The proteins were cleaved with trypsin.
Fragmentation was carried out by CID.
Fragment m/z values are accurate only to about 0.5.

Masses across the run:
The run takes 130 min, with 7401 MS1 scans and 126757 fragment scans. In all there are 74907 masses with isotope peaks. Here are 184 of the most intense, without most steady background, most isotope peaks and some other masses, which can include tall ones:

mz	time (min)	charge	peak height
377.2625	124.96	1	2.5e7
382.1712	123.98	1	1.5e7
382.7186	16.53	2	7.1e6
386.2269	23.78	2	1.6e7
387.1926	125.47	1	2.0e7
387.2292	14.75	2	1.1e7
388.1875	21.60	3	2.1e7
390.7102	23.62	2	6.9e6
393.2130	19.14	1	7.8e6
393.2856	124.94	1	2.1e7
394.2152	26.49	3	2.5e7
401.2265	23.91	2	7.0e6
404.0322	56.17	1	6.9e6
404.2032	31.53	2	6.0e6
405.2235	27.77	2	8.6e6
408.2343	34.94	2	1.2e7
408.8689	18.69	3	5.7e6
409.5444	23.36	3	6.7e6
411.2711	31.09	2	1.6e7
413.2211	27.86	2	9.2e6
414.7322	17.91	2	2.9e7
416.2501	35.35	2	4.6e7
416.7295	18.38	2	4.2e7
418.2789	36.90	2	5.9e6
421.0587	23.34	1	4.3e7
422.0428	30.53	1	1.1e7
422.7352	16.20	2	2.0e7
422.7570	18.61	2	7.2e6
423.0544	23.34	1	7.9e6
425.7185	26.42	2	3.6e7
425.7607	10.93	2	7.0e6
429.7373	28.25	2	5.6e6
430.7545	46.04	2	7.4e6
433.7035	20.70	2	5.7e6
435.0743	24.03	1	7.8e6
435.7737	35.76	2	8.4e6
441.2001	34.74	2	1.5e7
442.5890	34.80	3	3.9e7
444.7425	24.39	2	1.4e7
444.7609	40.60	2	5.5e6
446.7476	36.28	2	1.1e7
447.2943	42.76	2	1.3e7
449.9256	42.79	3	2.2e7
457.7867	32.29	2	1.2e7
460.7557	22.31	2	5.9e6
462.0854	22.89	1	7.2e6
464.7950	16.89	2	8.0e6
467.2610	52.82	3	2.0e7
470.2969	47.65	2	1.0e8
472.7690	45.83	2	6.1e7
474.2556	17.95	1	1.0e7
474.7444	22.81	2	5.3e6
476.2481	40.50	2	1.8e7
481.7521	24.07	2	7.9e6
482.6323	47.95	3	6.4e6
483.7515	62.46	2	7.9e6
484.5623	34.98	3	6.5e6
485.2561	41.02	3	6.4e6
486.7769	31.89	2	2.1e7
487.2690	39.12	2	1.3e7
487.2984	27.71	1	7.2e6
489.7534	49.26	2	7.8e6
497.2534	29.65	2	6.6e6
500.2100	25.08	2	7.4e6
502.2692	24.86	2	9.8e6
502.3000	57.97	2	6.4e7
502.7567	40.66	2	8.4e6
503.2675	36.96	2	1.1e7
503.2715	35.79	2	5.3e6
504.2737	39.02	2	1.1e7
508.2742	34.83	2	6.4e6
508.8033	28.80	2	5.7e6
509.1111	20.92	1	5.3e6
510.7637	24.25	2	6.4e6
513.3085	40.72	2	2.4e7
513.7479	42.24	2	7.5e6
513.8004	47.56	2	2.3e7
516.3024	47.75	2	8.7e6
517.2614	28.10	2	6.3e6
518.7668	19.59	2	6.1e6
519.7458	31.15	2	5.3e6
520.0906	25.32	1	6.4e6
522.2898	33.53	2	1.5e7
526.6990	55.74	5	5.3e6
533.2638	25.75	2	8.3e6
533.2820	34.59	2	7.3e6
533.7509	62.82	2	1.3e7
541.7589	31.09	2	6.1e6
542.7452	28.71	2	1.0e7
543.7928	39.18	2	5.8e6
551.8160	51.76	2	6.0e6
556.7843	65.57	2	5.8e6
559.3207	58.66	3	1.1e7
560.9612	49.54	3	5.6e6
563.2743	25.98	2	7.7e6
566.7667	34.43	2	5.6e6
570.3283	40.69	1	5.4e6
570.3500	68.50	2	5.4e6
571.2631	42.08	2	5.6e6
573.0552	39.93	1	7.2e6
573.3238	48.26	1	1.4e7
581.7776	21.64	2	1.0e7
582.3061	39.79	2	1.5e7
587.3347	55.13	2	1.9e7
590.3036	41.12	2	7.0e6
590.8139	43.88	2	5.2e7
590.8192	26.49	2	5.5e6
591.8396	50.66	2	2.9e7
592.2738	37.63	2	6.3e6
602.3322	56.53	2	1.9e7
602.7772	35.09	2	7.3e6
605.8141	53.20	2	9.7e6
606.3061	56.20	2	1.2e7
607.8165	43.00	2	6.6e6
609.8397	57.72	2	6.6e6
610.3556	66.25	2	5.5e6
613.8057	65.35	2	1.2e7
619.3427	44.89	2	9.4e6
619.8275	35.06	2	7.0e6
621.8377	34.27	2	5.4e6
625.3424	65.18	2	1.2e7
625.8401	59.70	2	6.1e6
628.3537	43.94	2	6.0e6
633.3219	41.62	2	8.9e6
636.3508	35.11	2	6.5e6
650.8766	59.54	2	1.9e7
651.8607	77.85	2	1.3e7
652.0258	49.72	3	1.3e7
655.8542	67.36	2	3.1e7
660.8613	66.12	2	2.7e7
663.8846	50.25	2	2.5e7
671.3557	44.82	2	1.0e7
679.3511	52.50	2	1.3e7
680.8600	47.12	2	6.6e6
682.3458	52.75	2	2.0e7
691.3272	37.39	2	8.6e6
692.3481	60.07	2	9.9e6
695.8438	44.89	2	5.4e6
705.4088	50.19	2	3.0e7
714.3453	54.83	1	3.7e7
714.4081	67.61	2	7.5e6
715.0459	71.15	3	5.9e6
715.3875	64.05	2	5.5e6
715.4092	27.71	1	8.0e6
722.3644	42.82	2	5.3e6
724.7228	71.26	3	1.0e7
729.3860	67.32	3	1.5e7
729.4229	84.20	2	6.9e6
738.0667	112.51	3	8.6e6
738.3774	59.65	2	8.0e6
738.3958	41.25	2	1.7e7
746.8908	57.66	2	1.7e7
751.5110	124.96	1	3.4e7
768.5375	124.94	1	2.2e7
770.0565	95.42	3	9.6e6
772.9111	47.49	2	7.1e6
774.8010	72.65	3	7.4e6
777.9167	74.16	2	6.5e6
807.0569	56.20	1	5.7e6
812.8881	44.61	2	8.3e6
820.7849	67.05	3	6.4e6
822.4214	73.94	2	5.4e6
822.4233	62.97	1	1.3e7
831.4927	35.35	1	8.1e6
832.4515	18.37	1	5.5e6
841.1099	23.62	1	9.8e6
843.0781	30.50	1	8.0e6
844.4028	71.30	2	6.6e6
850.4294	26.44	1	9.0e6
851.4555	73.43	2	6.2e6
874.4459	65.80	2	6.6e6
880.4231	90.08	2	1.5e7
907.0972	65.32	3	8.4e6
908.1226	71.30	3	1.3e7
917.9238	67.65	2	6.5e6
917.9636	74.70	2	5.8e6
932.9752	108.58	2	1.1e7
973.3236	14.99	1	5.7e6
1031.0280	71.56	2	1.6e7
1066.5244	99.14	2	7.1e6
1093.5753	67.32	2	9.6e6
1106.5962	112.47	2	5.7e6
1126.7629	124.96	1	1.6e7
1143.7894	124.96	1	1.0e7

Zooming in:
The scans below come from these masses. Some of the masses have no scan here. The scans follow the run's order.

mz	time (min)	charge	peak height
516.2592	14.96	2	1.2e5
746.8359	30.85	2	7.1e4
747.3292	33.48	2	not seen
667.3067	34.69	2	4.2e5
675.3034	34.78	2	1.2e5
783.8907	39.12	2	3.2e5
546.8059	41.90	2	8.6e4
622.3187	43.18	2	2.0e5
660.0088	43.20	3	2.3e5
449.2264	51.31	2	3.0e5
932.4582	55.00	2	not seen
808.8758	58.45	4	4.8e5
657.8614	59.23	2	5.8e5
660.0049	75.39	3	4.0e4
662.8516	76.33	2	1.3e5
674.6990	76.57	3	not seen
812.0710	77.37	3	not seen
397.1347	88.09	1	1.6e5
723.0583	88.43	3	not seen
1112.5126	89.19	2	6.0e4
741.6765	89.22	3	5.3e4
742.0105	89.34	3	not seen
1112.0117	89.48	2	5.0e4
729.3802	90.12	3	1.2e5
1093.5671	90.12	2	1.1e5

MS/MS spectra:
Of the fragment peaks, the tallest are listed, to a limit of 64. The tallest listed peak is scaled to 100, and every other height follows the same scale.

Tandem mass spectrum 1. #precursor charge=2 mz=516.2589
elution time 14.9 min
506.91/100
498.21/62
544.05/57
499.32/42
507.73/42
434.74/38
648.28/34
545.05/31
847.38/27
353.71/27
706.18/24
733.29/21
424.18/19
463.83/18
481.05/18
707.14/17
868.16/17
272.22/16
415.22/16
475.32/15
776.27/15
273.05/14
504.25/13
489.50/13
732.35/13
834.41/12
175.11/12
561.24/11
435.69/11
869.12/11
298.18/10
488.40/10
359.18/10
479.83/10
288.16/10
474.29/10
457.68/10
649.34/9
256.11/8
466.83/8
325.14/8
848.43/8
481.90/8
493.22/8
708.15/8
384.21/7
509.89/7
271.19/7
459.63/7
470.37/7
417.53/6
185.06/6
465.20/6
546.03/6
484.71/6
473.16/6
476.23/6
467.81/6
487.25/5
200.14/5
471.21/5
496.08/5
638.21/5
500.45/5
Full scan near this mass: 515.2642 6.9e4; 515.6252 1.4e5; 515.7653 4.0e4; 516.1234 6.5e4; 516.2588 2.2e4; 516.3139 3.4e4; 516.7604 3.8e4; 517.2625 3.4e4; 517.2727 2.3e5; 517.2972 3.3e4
Match: LAAQSSDSPR
Reliability: confident
Could also be: n/a
Annotation: y1 (175.11); b2 (185.06); b3 (256.11); y2 (272.22); y3 (359.18); b4 (384.21); y8^2 (424.18); y4 (474.29); precursor-H2O^2 (506.91); y5 (561.24); y6 (648.28); y6 13C (649.34); y7 (776.27); y8 (847.38); y8 13C (848.43)

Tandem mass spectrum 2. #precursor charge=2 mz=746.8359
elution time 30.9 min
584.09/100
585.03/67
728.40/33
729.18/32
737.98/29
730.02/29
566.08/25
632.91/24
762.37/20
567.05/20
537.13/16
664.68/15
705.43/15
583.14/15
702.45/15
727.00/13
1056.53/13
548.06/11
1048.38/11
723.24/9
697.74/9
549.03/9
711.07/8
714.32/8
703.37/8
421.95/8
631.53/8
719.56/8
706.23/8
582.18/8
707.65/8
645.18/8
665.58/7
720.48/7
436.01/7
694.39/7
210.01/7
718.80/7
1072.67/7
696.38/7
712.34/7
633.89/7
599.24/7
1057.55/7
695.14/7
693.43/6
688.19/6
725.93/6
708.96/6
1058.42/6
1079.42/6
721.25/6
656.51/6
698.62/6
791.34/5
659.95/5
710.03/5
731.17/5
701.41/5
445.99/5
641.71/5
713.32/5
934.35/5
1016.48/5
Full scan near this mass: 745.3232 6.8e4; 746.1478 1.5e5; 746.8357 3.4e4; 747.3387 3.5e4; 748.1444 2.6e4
Match: VESENGDGPAGGFTR
Reliability: fairly confident
Could also be: n/a
Annotation: y5 (537.13); b6-NH3 (599.24); y13^2 (632.91); y14^2 (697.74); y7 (705.43); y7 13C (706.23); b7-NH3 (714.32); precursor-H2O^2 (737.98); y8 (762.37); y10 (934.35); y11 (1048.38)

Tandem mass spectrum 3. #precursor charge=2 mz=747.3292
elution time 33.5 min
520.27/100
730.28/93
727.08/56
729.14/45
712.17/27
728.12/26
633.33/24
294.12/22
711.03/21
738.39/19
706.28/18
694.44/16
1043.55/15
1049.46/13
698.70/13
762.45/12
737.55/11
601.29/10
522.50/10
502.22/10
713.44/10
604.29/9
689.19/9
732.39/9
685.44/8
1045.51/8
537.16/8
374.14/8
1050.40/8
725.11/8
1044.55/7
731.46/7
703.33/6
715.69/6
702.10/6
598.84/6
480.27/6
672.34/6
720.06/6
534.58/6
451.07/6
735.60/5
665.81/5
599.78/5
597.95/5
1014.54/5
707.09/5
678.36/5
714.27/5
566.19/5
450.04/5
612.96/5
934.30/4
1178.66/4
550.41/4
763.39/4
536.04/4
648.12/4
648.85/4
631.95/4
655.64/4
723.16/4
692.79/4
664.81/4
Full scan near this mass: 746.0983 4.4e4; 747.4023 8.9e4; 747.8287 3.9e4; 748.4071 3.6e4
Relative to scan 2, the neutral mass is about 0.99 Da heavier. Shared peaks include scan 2's y5, y8 and y13^2.
Match: VESEN(deam)GDGPAGGFTR
Reliability: leaning
Could also be: n/a
Annotation: y4 (480.27); y5-NH3 (520.27); y5 (537.16); y13^2 (633.33); b7 (732.39); precursor-H2O^2 (738.39); y8 (762.45); y8 13C (763.39); b11 (1014.54); a12 (1043.55); y11 (1049.46); y11 13C (1050.40); y12 (1178.66)

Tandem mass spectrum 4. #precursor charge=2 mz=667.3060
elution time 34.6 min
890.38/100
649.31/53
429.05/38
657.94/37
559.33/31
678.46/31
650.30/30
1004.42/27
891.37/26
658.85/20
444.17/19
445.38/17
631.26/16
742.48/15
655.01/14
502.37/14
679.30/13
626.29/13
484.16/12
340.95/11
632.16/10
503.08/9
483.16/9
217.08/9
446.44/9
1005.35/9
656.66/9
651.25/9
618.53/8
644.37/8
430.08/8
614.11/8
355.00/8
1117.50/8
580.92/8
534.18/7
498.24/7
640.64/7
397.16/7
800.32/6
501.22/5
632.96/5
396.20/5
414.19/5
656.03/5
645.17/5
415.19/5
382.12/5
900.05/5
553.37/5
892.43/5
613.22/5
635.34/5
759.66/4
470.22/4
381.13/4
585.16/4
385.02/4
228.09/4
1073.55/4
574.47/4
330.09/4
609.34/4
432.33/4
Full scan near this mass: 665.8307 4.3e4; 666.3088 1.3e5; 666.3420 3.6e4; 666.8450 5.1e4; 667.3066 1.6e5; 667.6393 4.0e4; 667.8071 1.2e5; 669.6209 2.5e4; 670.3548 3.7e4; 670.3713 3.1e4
Match: SELNPMQDASGGK
Reliability: confident
Could also be: n/a
Annotation: b2 (217.08); y8^2 (397.16); b4 (444.17); y10^2 (503.08); y6 (534.18); y11^2 (559.33); y7-H2O or a6 (644.37); precursor-H2O^2 (657.94); b7 (800.32); y9 (890.38); y9 13C (891.37); y10 (1004.42); y10 13C (1005.35); b10 (1073.55); y11 (1117.50)

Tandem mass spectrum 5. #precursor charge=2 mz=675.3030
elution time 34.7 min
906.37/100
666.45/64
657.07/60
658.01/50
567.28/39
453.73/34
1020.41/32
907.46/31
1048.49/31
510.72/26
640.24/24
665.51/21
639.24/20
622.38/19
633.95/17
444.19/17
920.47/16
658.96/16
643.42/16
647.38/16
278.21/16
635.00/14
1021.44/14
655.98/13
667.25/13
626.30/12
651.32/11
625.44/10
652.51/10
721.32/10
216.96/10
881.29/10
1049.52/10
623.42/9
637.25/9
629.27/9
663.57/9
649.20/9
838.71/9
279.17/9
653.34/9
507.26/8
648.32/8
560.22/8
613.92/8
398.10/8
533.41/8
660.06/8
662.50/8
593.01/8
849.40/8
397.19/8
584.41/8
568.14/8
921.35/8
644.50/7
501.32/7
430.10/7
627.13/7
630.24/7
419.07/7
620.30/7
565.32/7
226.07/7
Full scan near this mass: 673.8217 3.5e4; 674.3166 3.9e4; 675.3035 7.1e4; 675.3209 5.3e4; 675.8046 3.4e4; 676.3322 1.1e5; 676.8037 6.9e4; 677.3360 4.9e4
Relative to scan 4, the neutral mass is about 15.99 Da heavier. Shared peaks include scan 4's b2 and b4. Moved by the same mass, divided by the ion's charge: that scan's y9 to 906.37, y10 to 1020.41, y10^2 to 510.72, y11^2 to 567.28.
Match: SELNPM(ox)QDASGGK
Reliability: fairly confident
Could also be: n/a
Annotation: b2 (216.96); y5 (419.07); b4 (444.19); y9^2 (453.73); y10^2 (510.72); y11^2 (567.28); y7 (662.50); precursor-H2O^2 (666.45); y9 (906.37); y9 13C (907.46); y10 (1020.41); y10 13C (1021.44)

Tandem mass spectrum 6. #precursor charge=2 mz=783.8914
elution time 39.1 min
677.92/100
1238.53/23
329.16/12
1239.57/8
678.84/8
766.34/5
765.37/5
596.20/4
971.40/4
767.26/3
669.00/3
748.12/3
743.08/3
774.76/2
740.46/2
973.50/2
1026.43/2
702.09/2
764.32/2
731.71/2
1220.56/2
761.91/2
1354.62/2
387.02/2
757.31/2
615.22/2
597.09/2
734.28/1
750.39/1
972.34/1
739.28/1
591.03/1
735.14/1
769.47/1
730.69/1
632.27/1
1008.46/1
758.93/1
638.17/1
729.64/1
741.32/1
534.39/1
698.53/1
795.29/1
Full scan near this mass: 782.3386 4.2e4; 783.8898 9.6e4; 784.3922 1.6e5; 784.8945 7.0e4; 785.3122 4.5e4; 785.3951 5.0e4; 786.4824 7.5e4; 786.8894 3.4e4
Match: LVPGESEDGSPAVPGR
Reliability: fairly confident
Could also be: n/a
Annotation: y3 (329.16); y6 (596.20); y6 13C (597.09); y14-H2O^2 (669.00); y14^2 (677.92); y8 (740.46); y8 13C (741.32); precursor-H2O^2 (774.76); b10 (971.40); b10 13C (972.34); b13 (1238.53)

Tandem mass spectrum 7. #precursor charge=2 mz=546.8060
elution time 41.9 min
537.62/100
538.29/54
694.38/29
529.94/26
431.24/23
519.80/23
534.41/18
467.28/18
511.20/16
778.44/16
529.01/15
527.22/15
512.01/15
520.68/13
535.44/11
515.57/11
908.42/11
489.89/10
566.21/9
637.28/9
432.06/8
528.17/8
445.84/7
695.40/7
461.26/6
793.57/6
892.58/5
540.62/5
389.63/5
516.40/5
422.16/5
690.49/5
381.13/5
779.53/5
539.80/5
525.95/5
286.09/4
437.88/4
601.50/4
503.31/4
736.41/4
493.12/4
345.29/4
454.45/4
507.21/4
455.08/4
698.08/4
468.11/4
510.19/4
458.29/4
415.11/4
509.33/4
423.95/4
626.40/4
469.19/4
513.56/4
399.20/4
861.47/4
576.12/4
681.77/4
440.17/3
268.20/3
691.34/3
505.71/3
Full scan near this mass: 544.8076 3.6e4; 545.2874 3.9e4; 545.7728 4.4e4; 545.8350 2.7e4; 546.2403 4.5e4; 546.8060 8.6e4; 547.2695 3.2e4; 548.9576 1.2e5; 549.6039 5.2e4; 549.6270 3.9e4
Match: IATLGAVYER
Reliability: confident
Could also be: n/a
Annotation: b3-H2O (268.20); b4-H2O (381.13); b4 (399.20); y3 (467.28); y3 13C (468.11); b6-H2O (509.33); b6 (527.22); precursor-H2O^2 (537.62); y4 (566.21); b7 (626.40); y5 (637.28); y6 (694.38); y6 13C (695.40); y8 (908.42)

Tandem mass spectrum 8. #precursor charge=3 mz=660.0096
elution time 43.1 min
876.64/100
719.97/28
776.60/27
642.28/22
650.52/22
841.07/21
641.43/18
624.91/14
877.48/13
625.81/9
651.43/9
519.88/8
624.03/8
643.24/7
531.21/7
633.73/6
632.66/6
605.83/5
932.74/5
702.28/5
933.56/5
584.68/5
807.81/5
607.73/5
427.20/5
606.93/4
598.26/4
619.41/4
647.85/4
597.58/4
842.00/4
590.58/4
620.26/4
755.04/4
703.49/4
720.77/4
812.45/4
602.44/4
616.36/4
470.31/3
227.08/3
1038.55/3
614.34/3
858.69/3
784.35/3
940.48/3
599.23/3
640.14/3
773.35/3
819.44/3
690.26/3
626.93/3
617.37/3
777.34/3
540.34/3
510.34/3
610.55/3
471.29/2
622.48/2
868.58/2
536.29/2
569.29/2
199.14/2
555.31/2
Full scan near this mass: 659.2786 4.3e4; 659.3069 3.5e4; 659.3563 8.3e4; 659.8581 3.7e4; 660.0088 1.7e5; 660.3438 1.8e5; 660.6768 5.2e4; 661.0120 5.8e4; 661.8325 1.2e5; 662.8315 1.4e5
Match: LLAEIEDRPAAAEEPEPK
Reliability: confident
Could also be: n/a
Annotation: a2 (199.14); b4 (427.20); y4 (470.31); b5 (540.34); a6 (641.43); y13^2 (719.97); b14^2 (755.04); y14^2 (776.60); b7 (784.35); y15^2 (841.07); y16^2 (876.64); b8 (940.48); y10 (1038.55)

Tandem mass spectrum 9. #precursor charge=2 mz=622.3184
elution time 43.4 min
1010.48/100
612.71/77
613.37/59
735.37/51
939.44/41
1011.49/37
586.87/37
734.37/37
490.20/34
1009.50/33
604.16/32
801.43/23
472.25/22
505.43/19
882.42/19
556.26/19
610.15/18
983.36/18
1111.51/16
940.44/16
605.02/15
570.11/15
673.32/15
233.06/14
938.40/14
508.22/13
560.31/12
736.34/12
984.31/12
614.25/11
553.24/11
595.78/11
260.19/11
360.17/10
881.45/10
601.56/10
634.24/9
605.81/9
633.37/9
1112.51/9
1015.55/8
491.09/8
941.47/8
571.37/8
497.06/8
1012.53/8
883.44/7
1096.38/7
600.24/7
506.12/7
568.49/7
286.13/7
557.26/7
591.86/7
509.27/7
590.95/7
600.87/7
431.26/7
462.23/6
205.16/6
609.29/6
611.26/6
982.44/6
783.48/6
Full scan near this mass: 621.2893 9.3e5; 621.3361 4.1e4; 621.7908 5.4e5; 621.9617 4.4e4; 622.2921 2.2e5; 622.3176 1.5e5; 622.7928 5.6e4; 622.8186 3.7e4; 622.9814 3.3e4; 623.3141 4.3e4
Match: EVDVGALEAGGAR
Reliability: fairly confident
Could also be: n/a
Annotation: y3-NH3 (286.13); y4 (360.17); y5 (431.26); a5 (472.25); y11^2 (508.22); b6-H2O (553.24); y6 (560.31); b6 (571.37); precursor-H2O^2 (613.37); y7 (673.32); y9-H2O (783.48); y9 (801.43); y10-H2O (882.42); y11 (1015.55)

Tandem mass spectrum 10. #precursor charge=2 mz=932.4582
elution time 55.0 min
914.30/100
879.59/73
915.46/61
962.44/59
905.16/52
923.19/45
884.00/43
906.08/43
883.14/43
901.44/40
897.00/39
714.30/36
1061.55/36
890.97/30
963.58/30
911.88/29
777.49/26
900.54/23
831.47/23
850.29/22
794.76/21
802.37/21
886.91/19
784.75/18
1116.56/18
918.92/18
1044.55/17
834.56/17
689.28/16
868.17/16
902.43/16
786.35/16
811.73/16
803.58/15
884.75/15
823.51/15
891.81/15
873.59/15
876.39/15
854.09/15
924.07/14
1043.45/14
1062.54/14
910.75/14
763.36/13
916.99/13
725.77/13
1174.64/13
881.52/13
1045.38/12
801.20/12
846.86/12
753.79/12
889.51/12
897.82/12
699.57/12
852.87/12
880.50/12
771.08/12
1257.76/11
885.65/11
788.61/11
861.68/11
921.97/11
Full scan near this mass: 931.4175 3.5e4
Match: GALC(cam)ADTIVGQGNTTAWK as its M+1 isotope
Reliability: fairly confident
Could also be: n/a
Annotation: b7 (689.28); y7 (777.49); b8 (802.37); b9 (901.44); b9 13C (902.43); precursor-H2O^2 (923.19); y9 (962.44); y9 13C (963.58); y10-NH3 (1044.55); y10-NH3 13C (1045.38); y10 (1061.55); y10 13C (1062.54); y11 (1174.64)

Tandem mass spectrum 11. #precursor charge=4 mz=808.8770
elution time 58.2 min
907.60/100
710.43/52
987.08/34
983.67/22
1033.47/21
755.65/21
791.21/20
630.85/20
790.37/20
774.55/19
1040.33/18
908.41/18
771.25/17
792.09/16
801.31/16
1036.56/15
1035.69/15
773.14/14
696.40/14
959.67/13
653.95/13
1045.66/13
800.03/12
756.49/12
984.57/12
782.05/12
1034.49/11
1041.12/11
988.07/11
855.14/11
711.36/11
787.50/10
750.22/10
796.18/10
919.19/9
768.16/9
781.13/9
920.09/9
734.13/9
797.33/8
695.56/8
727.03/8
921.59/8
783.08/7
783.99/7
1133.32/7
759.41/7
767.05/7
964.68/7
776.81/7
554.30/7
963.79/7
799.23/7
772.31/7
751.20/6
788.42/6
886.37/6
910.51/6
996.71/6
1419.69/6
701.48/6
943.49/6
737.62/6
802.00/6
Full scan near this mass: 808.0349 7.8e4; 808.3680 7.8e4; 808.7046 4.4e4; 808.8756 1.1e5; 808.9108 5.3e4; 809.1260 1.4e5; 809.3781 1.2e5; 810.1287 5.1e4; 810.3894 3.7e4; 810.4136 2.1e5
Match: KPEDWDDKEYIPDPEDVKPEGYDDIPK
Reliability: confident
Could also be: n/a
Annotation: y11^2 (630.85); b10^2 (653.95); b11^2 (710.43); y6 (750.22); b6 (771.25); b6 13C (772.31); y7-NH3 (790.37); y14^2 (801.31); b7 (886.37); y16^2 (907.60); b24^3 (959.67); b16^2 (987.08); y9 (1033.47); y9 13C (1034.49); y26^3 (1035.69); b17^2 or y18-H2O^2 (1036.56); y18^2 (1045.66); b11 (1419.69)

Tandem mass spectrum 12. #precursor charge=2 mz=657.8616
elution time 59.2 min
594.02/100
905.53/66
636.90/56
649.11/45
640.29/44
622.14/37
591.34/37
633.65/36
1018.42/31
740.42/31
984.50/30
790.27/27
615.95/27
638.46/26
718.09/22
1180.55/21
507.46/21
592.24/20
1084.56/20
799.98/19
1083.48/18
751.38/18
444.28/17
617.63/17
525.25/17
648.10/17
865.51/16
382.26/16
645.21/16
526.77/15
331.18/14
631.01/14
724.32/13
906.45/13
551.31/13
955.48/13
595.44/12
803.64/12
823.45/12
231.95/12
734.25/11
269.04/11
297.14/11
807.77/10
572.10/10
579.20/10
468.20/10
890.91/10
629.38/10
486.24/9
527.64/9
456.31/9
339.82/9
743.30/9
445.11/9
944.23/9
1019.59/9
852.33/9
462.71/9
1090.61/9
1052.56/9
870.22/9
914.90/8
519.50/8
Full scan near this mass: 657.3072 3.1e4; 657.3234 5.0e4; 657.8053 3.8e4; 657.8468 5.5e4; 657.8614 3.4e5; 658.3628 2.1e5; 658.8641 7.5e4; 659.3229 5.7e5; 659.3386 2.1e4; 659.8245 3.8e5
Match: AGPALDQAFLVGR
Reliability: confident
Could also be: n/a
Annotation: a4 (269.04); b4 (297.14); y3 (331.18); a5 (382.26); y4 (444.28); b6 (525.25); y5 (591.34); y11^2 (594.02); y12^2 (622.14); precursor-H2O^2 (649.11); b8 (724.32); y8 (905.53); y8 13C (906.45); b10 (984.50); y9 (1018.42); y9 13C (1019.59); b11 (1083.48)

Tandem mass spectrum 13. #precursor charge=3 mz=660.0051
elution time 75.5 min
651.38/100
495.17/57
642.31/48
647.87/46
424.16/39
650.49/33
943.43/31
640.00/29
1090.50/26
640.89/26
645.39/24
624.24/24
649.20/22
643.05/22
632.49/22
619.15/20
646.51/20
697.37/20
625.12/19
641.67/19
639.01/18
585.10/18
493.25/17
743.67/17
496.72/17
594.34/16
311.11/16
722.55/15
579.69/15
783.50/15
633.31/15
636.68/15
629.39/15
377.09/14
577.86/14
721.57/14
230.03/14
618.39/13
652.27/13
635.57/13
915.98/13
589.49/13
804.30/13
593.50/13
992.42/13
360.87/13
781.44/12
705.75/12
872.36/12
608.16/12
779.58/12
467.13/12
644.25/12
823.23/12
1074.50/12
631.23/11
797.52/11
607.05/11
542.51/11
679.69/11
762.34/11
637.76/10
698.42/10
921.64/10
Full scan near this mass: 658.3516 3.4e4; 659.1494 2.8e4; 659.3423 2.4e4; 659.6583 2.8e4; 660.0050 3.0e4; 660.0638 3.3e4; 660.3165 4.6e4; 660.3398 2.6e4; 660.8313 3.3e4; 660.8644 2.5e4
Match: LEESDIANLPYLQAIC(cam)K as its M+1 isotope
Reliability: doubtful
Could also be: IEESDIANLPYLQAIC(cam)K as its M+1 isotope - doubtful
Annotation for the leading candidate: b9^2 (493.25); y8^2 (496.72); y5 (619.15); b14^2 (779.58); b8 (872.36); b16^2 (915.98); y8 (992.42)

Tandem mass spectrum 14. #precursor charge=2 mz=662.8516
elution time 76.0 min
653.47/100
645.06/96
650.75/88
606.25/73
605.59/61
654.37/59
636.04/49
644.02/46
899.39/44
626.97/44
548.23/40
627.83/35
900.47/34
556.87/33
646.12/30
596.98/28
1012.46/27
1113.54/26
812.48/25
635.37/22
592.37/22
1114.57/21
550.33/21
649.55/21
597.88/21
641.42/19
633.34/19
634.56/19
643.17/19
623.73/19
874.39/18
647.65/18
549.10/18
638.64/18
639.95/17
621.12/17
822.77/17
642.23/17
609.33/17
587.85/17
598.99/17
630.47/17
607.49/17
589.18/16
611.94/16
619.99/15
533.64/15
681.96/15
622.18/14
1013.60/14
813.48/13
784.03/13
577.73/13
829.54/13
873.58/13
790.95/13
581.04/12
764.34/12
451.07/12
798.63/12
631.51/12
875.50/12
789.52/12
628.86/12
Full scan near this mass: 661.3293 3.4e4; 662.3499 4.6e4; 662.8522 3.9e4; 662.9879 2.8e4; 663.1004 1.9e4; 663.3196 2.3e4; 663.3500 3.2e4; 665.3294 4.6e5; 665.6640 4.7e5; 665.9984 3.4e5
Match: LPTLSDFFGGAAK as its M+1 isotope
Reliability: confident
Could also be: n/a
Annotation: y6 (550.33); y12^2 (606.25); b6-H2O (609.33); precursor-H2O^2 (653.47); y8 (812.48); y8 13C (813.48); y9 (899.39); y10 (1012.46); y10 13C (1013.60); y11 (1113.54); y11 13C (1114.57)

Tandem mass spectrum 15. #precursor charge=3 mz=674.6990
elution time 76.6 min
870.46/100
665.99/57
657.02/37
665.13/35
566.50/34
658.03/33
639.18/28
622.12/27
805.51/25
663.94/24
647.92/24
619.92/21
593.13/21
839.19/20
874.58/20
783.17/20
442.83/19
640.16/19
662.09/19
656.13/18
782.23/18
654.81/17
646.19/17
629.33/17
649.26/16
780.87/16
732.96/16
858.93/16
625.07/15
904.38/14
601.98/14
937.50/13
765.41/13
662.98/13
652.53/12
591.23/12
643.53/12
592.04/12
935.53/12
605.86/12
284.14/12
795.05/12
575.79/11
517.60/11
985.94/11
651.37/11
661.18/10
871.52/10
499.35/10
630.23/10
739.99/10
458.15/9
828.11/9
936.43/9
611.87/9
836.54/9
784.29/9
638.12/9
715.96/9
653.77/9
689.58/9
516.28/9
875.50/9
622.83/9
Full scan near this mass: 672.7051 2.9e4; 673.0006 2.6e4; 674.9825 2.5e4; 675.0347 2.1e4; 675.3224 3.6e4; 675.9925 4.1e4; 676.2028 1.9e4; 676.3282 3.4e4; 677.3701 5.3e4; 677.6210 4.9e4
Match: unidentified

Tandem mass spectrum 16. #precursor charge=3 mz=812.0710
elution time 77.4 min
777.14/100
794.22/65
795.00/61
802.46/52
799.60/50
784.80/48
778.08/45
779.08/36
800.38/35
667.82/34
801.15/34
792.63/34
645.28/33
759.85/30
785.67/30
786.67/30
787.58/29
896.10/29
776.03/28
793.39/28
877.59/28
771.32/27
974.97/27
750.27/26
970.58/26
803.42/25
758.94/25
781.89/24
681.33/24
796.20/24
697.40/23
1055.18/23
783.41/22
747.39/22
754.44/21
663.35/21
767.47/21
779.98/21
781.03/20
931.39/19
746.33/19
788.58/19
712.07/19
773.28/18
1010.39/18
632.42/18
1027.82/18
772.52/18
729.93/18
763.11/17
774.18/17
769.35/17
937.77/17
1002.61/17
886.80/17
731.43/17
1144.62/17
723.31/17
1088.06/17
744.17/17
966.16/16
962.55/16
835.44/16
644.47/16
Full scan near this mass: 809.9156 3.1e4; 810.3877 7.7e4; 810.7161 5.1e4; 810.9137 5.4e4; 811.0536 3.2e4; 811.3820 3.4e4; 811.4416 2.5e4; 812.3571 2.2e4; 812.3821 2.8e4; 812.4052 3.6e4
Match: EVDAAGTPSFLGVENTVDSDGLLK
Reliability: fairly confident
Could also be: n/a
Annotation: y6 (632.42); y12^2 (645.28); b8-H2O (723.31); y7 (747.39); y17^2 (896.10); y19^2 (974.97); b22^2 (1088.06)

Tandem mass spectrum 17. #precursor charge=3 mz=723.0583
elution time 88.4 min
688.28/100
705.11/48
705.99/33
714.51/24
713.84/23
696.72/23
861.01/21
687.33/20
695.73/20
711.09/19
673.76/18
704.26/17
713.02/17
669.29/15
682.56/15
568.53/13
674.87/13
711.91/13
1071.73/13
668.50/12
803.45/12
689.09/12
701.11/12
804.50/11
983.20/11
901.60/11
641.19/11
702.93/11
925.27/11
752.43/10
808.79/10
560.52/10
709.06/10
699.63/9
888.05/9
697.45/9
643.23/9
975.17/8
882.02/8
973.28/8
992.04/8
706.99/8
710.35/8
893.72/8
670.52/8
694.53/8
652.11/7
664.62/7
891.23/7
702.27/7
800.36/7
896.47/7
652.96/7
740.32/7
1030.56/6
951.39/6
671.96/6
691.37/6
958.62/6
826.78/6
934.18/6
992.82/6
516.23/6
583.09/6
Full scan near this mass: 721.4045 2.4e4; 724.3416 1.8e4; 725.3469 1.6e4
Match: LAYAEVLYTLGGLENLQTAK
Reliability: leaning
Could also be: n/a
Annotation: y5 or b10-H2O^2 (560.52); y7 (803.45); b16^2 (861.01); b17^2 (925.27); y18^2 (992.04); y10 (1030.56)

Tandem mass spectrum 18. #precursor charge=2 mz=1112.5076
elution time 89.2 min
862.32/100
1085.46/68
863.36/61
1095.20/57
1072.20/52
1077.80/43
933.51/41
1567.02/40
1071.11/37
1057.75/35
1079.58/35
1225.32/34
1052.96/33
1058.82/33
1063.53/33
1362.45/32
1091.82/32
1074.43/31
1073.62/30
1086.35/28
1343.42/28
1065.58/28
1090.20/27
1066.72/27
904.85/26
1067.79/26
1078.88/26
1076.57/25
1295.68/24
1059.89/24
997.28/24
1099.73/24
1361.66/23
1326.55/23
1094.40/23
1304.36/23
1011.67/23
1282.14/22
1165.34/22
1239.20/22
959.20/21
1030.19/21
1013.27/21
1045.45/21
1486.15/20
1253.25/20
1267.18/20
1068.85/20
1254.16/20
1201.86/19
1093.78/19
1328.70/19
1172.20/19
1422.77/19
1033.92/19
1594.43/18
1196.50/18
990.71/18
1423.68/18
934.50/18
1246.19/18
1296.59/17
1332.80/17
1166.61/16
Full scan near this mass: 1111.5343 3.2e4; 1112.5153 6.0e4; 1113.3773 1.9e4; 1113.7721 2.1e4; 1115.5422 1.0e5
Match: DDQQNSLEQTMAPIMQ(deam)AFR
Reliability: doubtful
Could also be: n/a
Annotation: y16^2 (933.51); y9 (1065.58); y10 (1166.61); b12 (1361.66)

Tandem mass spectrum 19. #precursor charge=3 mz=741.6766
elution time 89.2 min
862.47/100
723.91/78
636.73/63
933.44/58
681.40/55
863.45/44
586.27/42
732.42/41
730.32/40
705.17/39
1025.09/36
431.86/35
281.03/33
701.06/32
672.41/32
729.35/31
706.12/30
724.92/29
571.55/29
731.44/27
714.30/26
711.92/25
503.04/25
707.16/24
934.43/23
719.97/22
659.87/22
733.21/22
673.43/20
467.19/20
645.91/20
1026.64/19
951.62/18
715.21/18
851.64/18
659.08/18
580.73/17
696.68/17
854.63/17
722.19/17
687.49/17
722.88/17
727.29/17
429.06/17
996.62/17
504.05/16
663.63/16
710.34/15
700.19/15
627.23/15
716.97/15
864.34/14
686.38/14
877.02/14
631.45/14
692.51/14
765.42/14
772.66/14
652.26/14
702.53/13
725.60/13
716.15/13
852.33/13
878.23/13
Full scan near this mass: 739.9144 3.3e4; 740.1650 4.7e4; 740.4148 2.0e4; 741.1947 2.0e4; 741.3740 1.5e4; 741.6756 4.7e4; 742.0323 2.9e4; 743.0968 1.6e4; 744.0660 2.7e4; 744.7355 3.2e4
Match: DDQQNSLEQTMAPIMQAFR
Reliability: fairly confident
Could also be: n/a
Annotation: y7^2 (431.86); b11-H2O^2 (636.73); b11^2 (645.91); y5 (652.26); b12-H2O^2 (672.41); b12^2 (681.40); y12^2 (711.92); y6 (765.42); y7 (862.47); y7 13C (863.45); y8 (933.44); y8 13C (934.43); b17^2 (951.62); b18^2 (1025.09)

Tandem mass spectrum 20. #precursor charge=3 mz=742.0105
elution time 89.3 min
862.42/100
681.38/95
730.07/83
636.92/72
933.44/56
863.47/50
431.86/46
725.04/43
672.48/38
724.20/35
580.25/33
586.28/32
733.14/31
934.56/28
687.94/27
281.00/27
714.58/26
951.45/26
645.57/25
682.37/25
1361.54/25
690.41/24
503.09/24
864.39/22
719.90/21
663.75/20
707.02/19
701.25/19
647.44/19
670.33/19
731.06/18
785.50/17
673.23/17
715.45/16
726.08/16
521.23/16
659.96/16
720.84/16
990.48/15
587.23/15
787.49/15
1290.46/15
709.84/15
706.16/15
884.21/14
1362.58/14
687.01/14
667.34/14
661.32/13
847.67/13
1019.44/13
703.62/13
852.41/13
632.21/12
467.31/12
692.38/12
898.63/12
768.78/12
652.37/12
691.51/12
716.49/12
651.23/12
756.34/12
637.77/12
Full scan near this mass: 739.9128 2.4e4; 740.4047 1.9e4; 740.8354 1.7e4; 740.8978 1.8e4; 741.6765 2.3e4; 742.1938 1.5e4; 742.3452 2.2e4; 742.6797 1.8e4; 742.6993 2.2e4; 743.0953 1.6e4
Match: DDQQNSLEQTMAPIMQAFR as its M+1 isotope
Reliability: fairly confident
Could also be: n/a
Annotation: y7^2 (431.86); y8^2 (467.31); y4 (521.23); b10^2 (580.25); b11-H2O^2 (636.92); y11^2 (647.44); y5 (652.37); b12-H2O^2 (672.48); b12^2 (681.38); b13^2 (730.07); y13^2 (768.78); y7 (862.42); y7 13C (863.47); y8 (933.44); y8 13C (934.56); b17^2 (951.45); b11 (1290.46); b12 (1361.54); b12 13C (1362.58)

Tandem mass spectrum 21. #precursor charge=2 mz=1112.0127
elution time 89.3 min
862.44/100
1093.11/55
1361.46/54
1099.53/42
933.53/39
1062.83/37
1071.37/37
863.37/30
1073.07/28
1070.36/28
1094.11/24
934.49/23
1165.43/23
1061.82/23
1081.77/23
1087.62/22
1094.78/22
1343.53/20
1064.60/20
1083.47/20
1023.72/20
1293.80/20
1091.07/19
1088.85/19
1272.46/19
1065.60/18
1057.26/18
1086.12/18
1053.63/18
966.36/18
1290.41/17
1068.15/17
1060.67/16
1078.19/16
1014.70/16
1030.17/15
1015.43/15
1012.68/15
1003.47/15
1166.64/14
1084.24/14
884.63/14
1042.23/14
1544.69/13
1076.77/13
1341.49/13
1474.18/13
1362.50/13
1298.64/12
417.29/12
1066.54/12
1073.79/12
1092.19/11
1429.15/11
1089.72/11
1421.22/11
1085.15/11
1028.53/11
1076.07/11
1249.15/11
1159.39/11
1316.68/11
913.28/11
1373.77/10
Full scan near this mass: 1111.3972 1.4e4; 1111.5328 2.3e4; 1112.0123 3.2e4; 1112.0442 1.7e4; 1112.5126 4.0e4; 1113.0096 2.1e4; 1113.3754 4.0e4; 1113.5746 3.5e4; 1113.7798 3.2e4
Match: DDQQNSLEQTMAPIMQAFR
Reliability: fairly confident
Could also be: n/a
Annotation: y7 (862.44); y7 13C (863.37); b8-NH3 (913.28); y8 (933.53); y8 13C (934.49); y9 (1064.60); b10 (1159.39); y10 (1165.43); b11-H2O (1272.46); b11 (1290.41); y11 (1293.80); b12-H2O (1343.53); b12 (1361.46); b12 13C (1362.50)

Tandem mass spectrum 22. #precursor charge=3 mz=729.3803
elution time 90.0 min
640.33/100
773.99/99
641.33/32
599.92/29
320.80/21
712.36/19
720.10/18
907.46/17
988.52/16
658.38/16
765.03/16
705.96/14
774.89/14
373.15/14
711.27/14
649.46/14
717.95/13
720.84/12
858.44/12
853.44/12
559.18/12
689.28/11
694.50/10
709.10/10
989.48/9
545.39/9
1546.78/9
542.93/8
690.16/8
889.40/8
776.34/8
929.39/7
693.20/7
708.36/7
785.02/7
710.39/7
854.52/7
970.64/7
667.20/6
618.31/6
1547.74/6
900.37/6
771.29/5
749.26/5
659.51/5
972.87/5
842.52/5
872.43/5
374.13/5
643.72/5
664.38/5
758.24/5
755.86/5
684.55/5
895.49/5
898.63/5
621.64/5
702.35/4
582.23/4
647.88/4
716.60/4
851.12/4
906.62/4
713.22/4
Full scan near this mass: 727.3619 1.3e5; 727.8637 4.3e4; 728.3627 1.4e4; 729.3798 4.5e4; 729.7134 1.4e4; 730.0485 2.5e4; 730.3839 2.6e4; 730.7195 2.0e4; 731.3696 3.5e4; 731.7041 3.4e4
Match: ELDLFASLVNC(cam)ANVPGLPTR
Reliability: confident
Could also be: n/a
Annotation: y6^2 (320.80); y3 (373.15); y3 13C (374.13); y10^2 or b10-H2O^2 (542.93); y11^2 (599.92); b5 (618.31); y6 (640.33); y6 13C (641.33); y12^2 (649.46); b12-H2O^2 (658.38); b12^2 (667.20); b6 (689.28); y13^2 (705.96); y14^2 (749.26); b7-H2O (758.24); b14-H2O^2 (765.03); b14^2 (773.99); b7 (776.34); y15^2 (785.02); b16^2 (851.12); y8 (853.44); y8 13C (854.52); y16^2 (858.44); b8 (889.40); b17^2 or y9-NH3 (907.46); b9 (988.52); b9 13C (989.48); b14 (1546.78); b14 13C (1547.74)

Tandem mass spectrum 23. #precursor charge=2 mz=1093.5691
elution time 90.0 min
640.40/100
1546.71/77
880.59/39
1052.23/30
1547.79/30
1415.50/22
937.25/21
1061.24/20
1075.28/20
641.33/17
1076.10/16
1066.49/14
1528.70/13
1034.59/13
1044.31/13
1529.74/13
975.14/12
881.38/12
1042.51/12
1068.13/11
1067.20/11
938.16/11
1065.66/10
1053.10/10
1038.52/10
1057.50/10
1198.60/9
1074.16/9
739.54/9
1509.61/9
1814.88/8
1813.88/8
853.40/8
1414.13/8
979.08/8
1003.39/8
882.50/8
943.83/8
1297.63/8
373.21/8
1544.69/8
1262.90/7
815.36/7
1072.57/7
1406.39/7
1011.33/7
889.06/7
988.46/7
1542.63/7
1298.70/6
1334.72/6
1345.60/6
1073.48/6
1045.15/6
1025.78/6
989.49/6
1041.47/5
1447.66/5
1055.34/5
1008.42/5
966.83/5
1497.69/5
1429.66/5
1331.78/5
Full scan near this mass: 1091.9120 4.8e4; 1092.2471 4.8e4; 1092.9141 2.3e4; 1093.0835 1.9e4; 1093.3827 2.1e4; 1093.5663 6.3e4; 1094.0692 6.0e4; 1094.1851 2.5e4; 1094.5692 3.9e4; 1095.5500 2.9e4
Same neutral mass as scan 22, at another charge and at about the same time. Shared peaks include that scan's b9, b14, y3, y6 and y8.
Match: ELDLFASLVNC(cam)ANVPGLPTR
Reliability: fairly confident
Could also be: n/a
Annotation: y3 (373.21); y6 (640.40); y6 13C (641.33); y7 (739.54); y8 (853.40); b9 (988.46); y10-H2O (1066.49); y11 (1198.60); y12 (1297.63); y12 13C (1298.70); b13-H2O (1429.66); b13 (1447.66); y14 (1497.69); b14-H2O (1528.70); b14 (1546.71); b14 13C (1547.79); b17 (1813.88); b17 13C (1814.88)

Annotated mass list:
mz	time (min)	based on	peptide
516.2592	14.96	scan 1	LAAQSSDSPR
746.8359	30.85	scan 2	VESENGDGPAGGFTR
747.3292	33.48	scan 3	VESEN(deam)GDGPAGGFTR (uncertain)
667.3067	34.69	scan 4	SELNPMQDASGGK
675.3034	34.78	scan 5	SELNPM(ox)QDASGGK
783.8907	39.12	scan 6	LVPGESEDGSPAVPGR
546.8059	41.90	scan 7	IATLGAVYER
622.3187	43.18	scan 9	EVDVGALEAGGAR
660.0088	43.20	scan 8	LLAEIEDRPAAAEEPEPK
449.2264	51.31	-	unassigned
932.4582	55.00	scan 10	GALC(cam)ADTIVGQGNTTAWK as its M+1 isotope
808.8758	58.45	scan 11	KPEDWDDKEYIPDPEDVKPEGYDDIPK
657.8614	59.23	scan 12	AGPALDQAFLVGR
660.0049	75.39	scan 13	LEESDIANLPYLQAIC(cam)K as its M+1 isotope (only a guess)
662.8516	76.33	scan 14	LPTLSDFFGGAAK as its M+1 isotope
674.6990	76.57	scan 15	unassigned
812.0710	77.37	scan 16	EVDAAGTPSFLGVENTVDSDGLLK
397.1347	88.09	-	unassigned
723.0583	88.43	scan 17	LAYAEVLYTLGGLENLQTAK (uncertain)
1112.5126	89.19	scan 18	DDQQNSLEQTMAPIMQ(deam)AFR (only a guess)
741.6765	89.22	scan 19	DDQQNSLEQTMAPIMQAFR
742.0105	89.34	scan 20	DDQQNSLEQTMAPIMQAFR as its M+1 isotope
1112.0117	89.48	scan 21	DDQQNSLEQTMAPIMQAFR
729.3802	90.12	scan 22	ELDLFASLVNC(cam)ANVPGLPTR
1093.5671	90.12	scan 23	ELDLFASLVNC(cam)ANVPGLPTR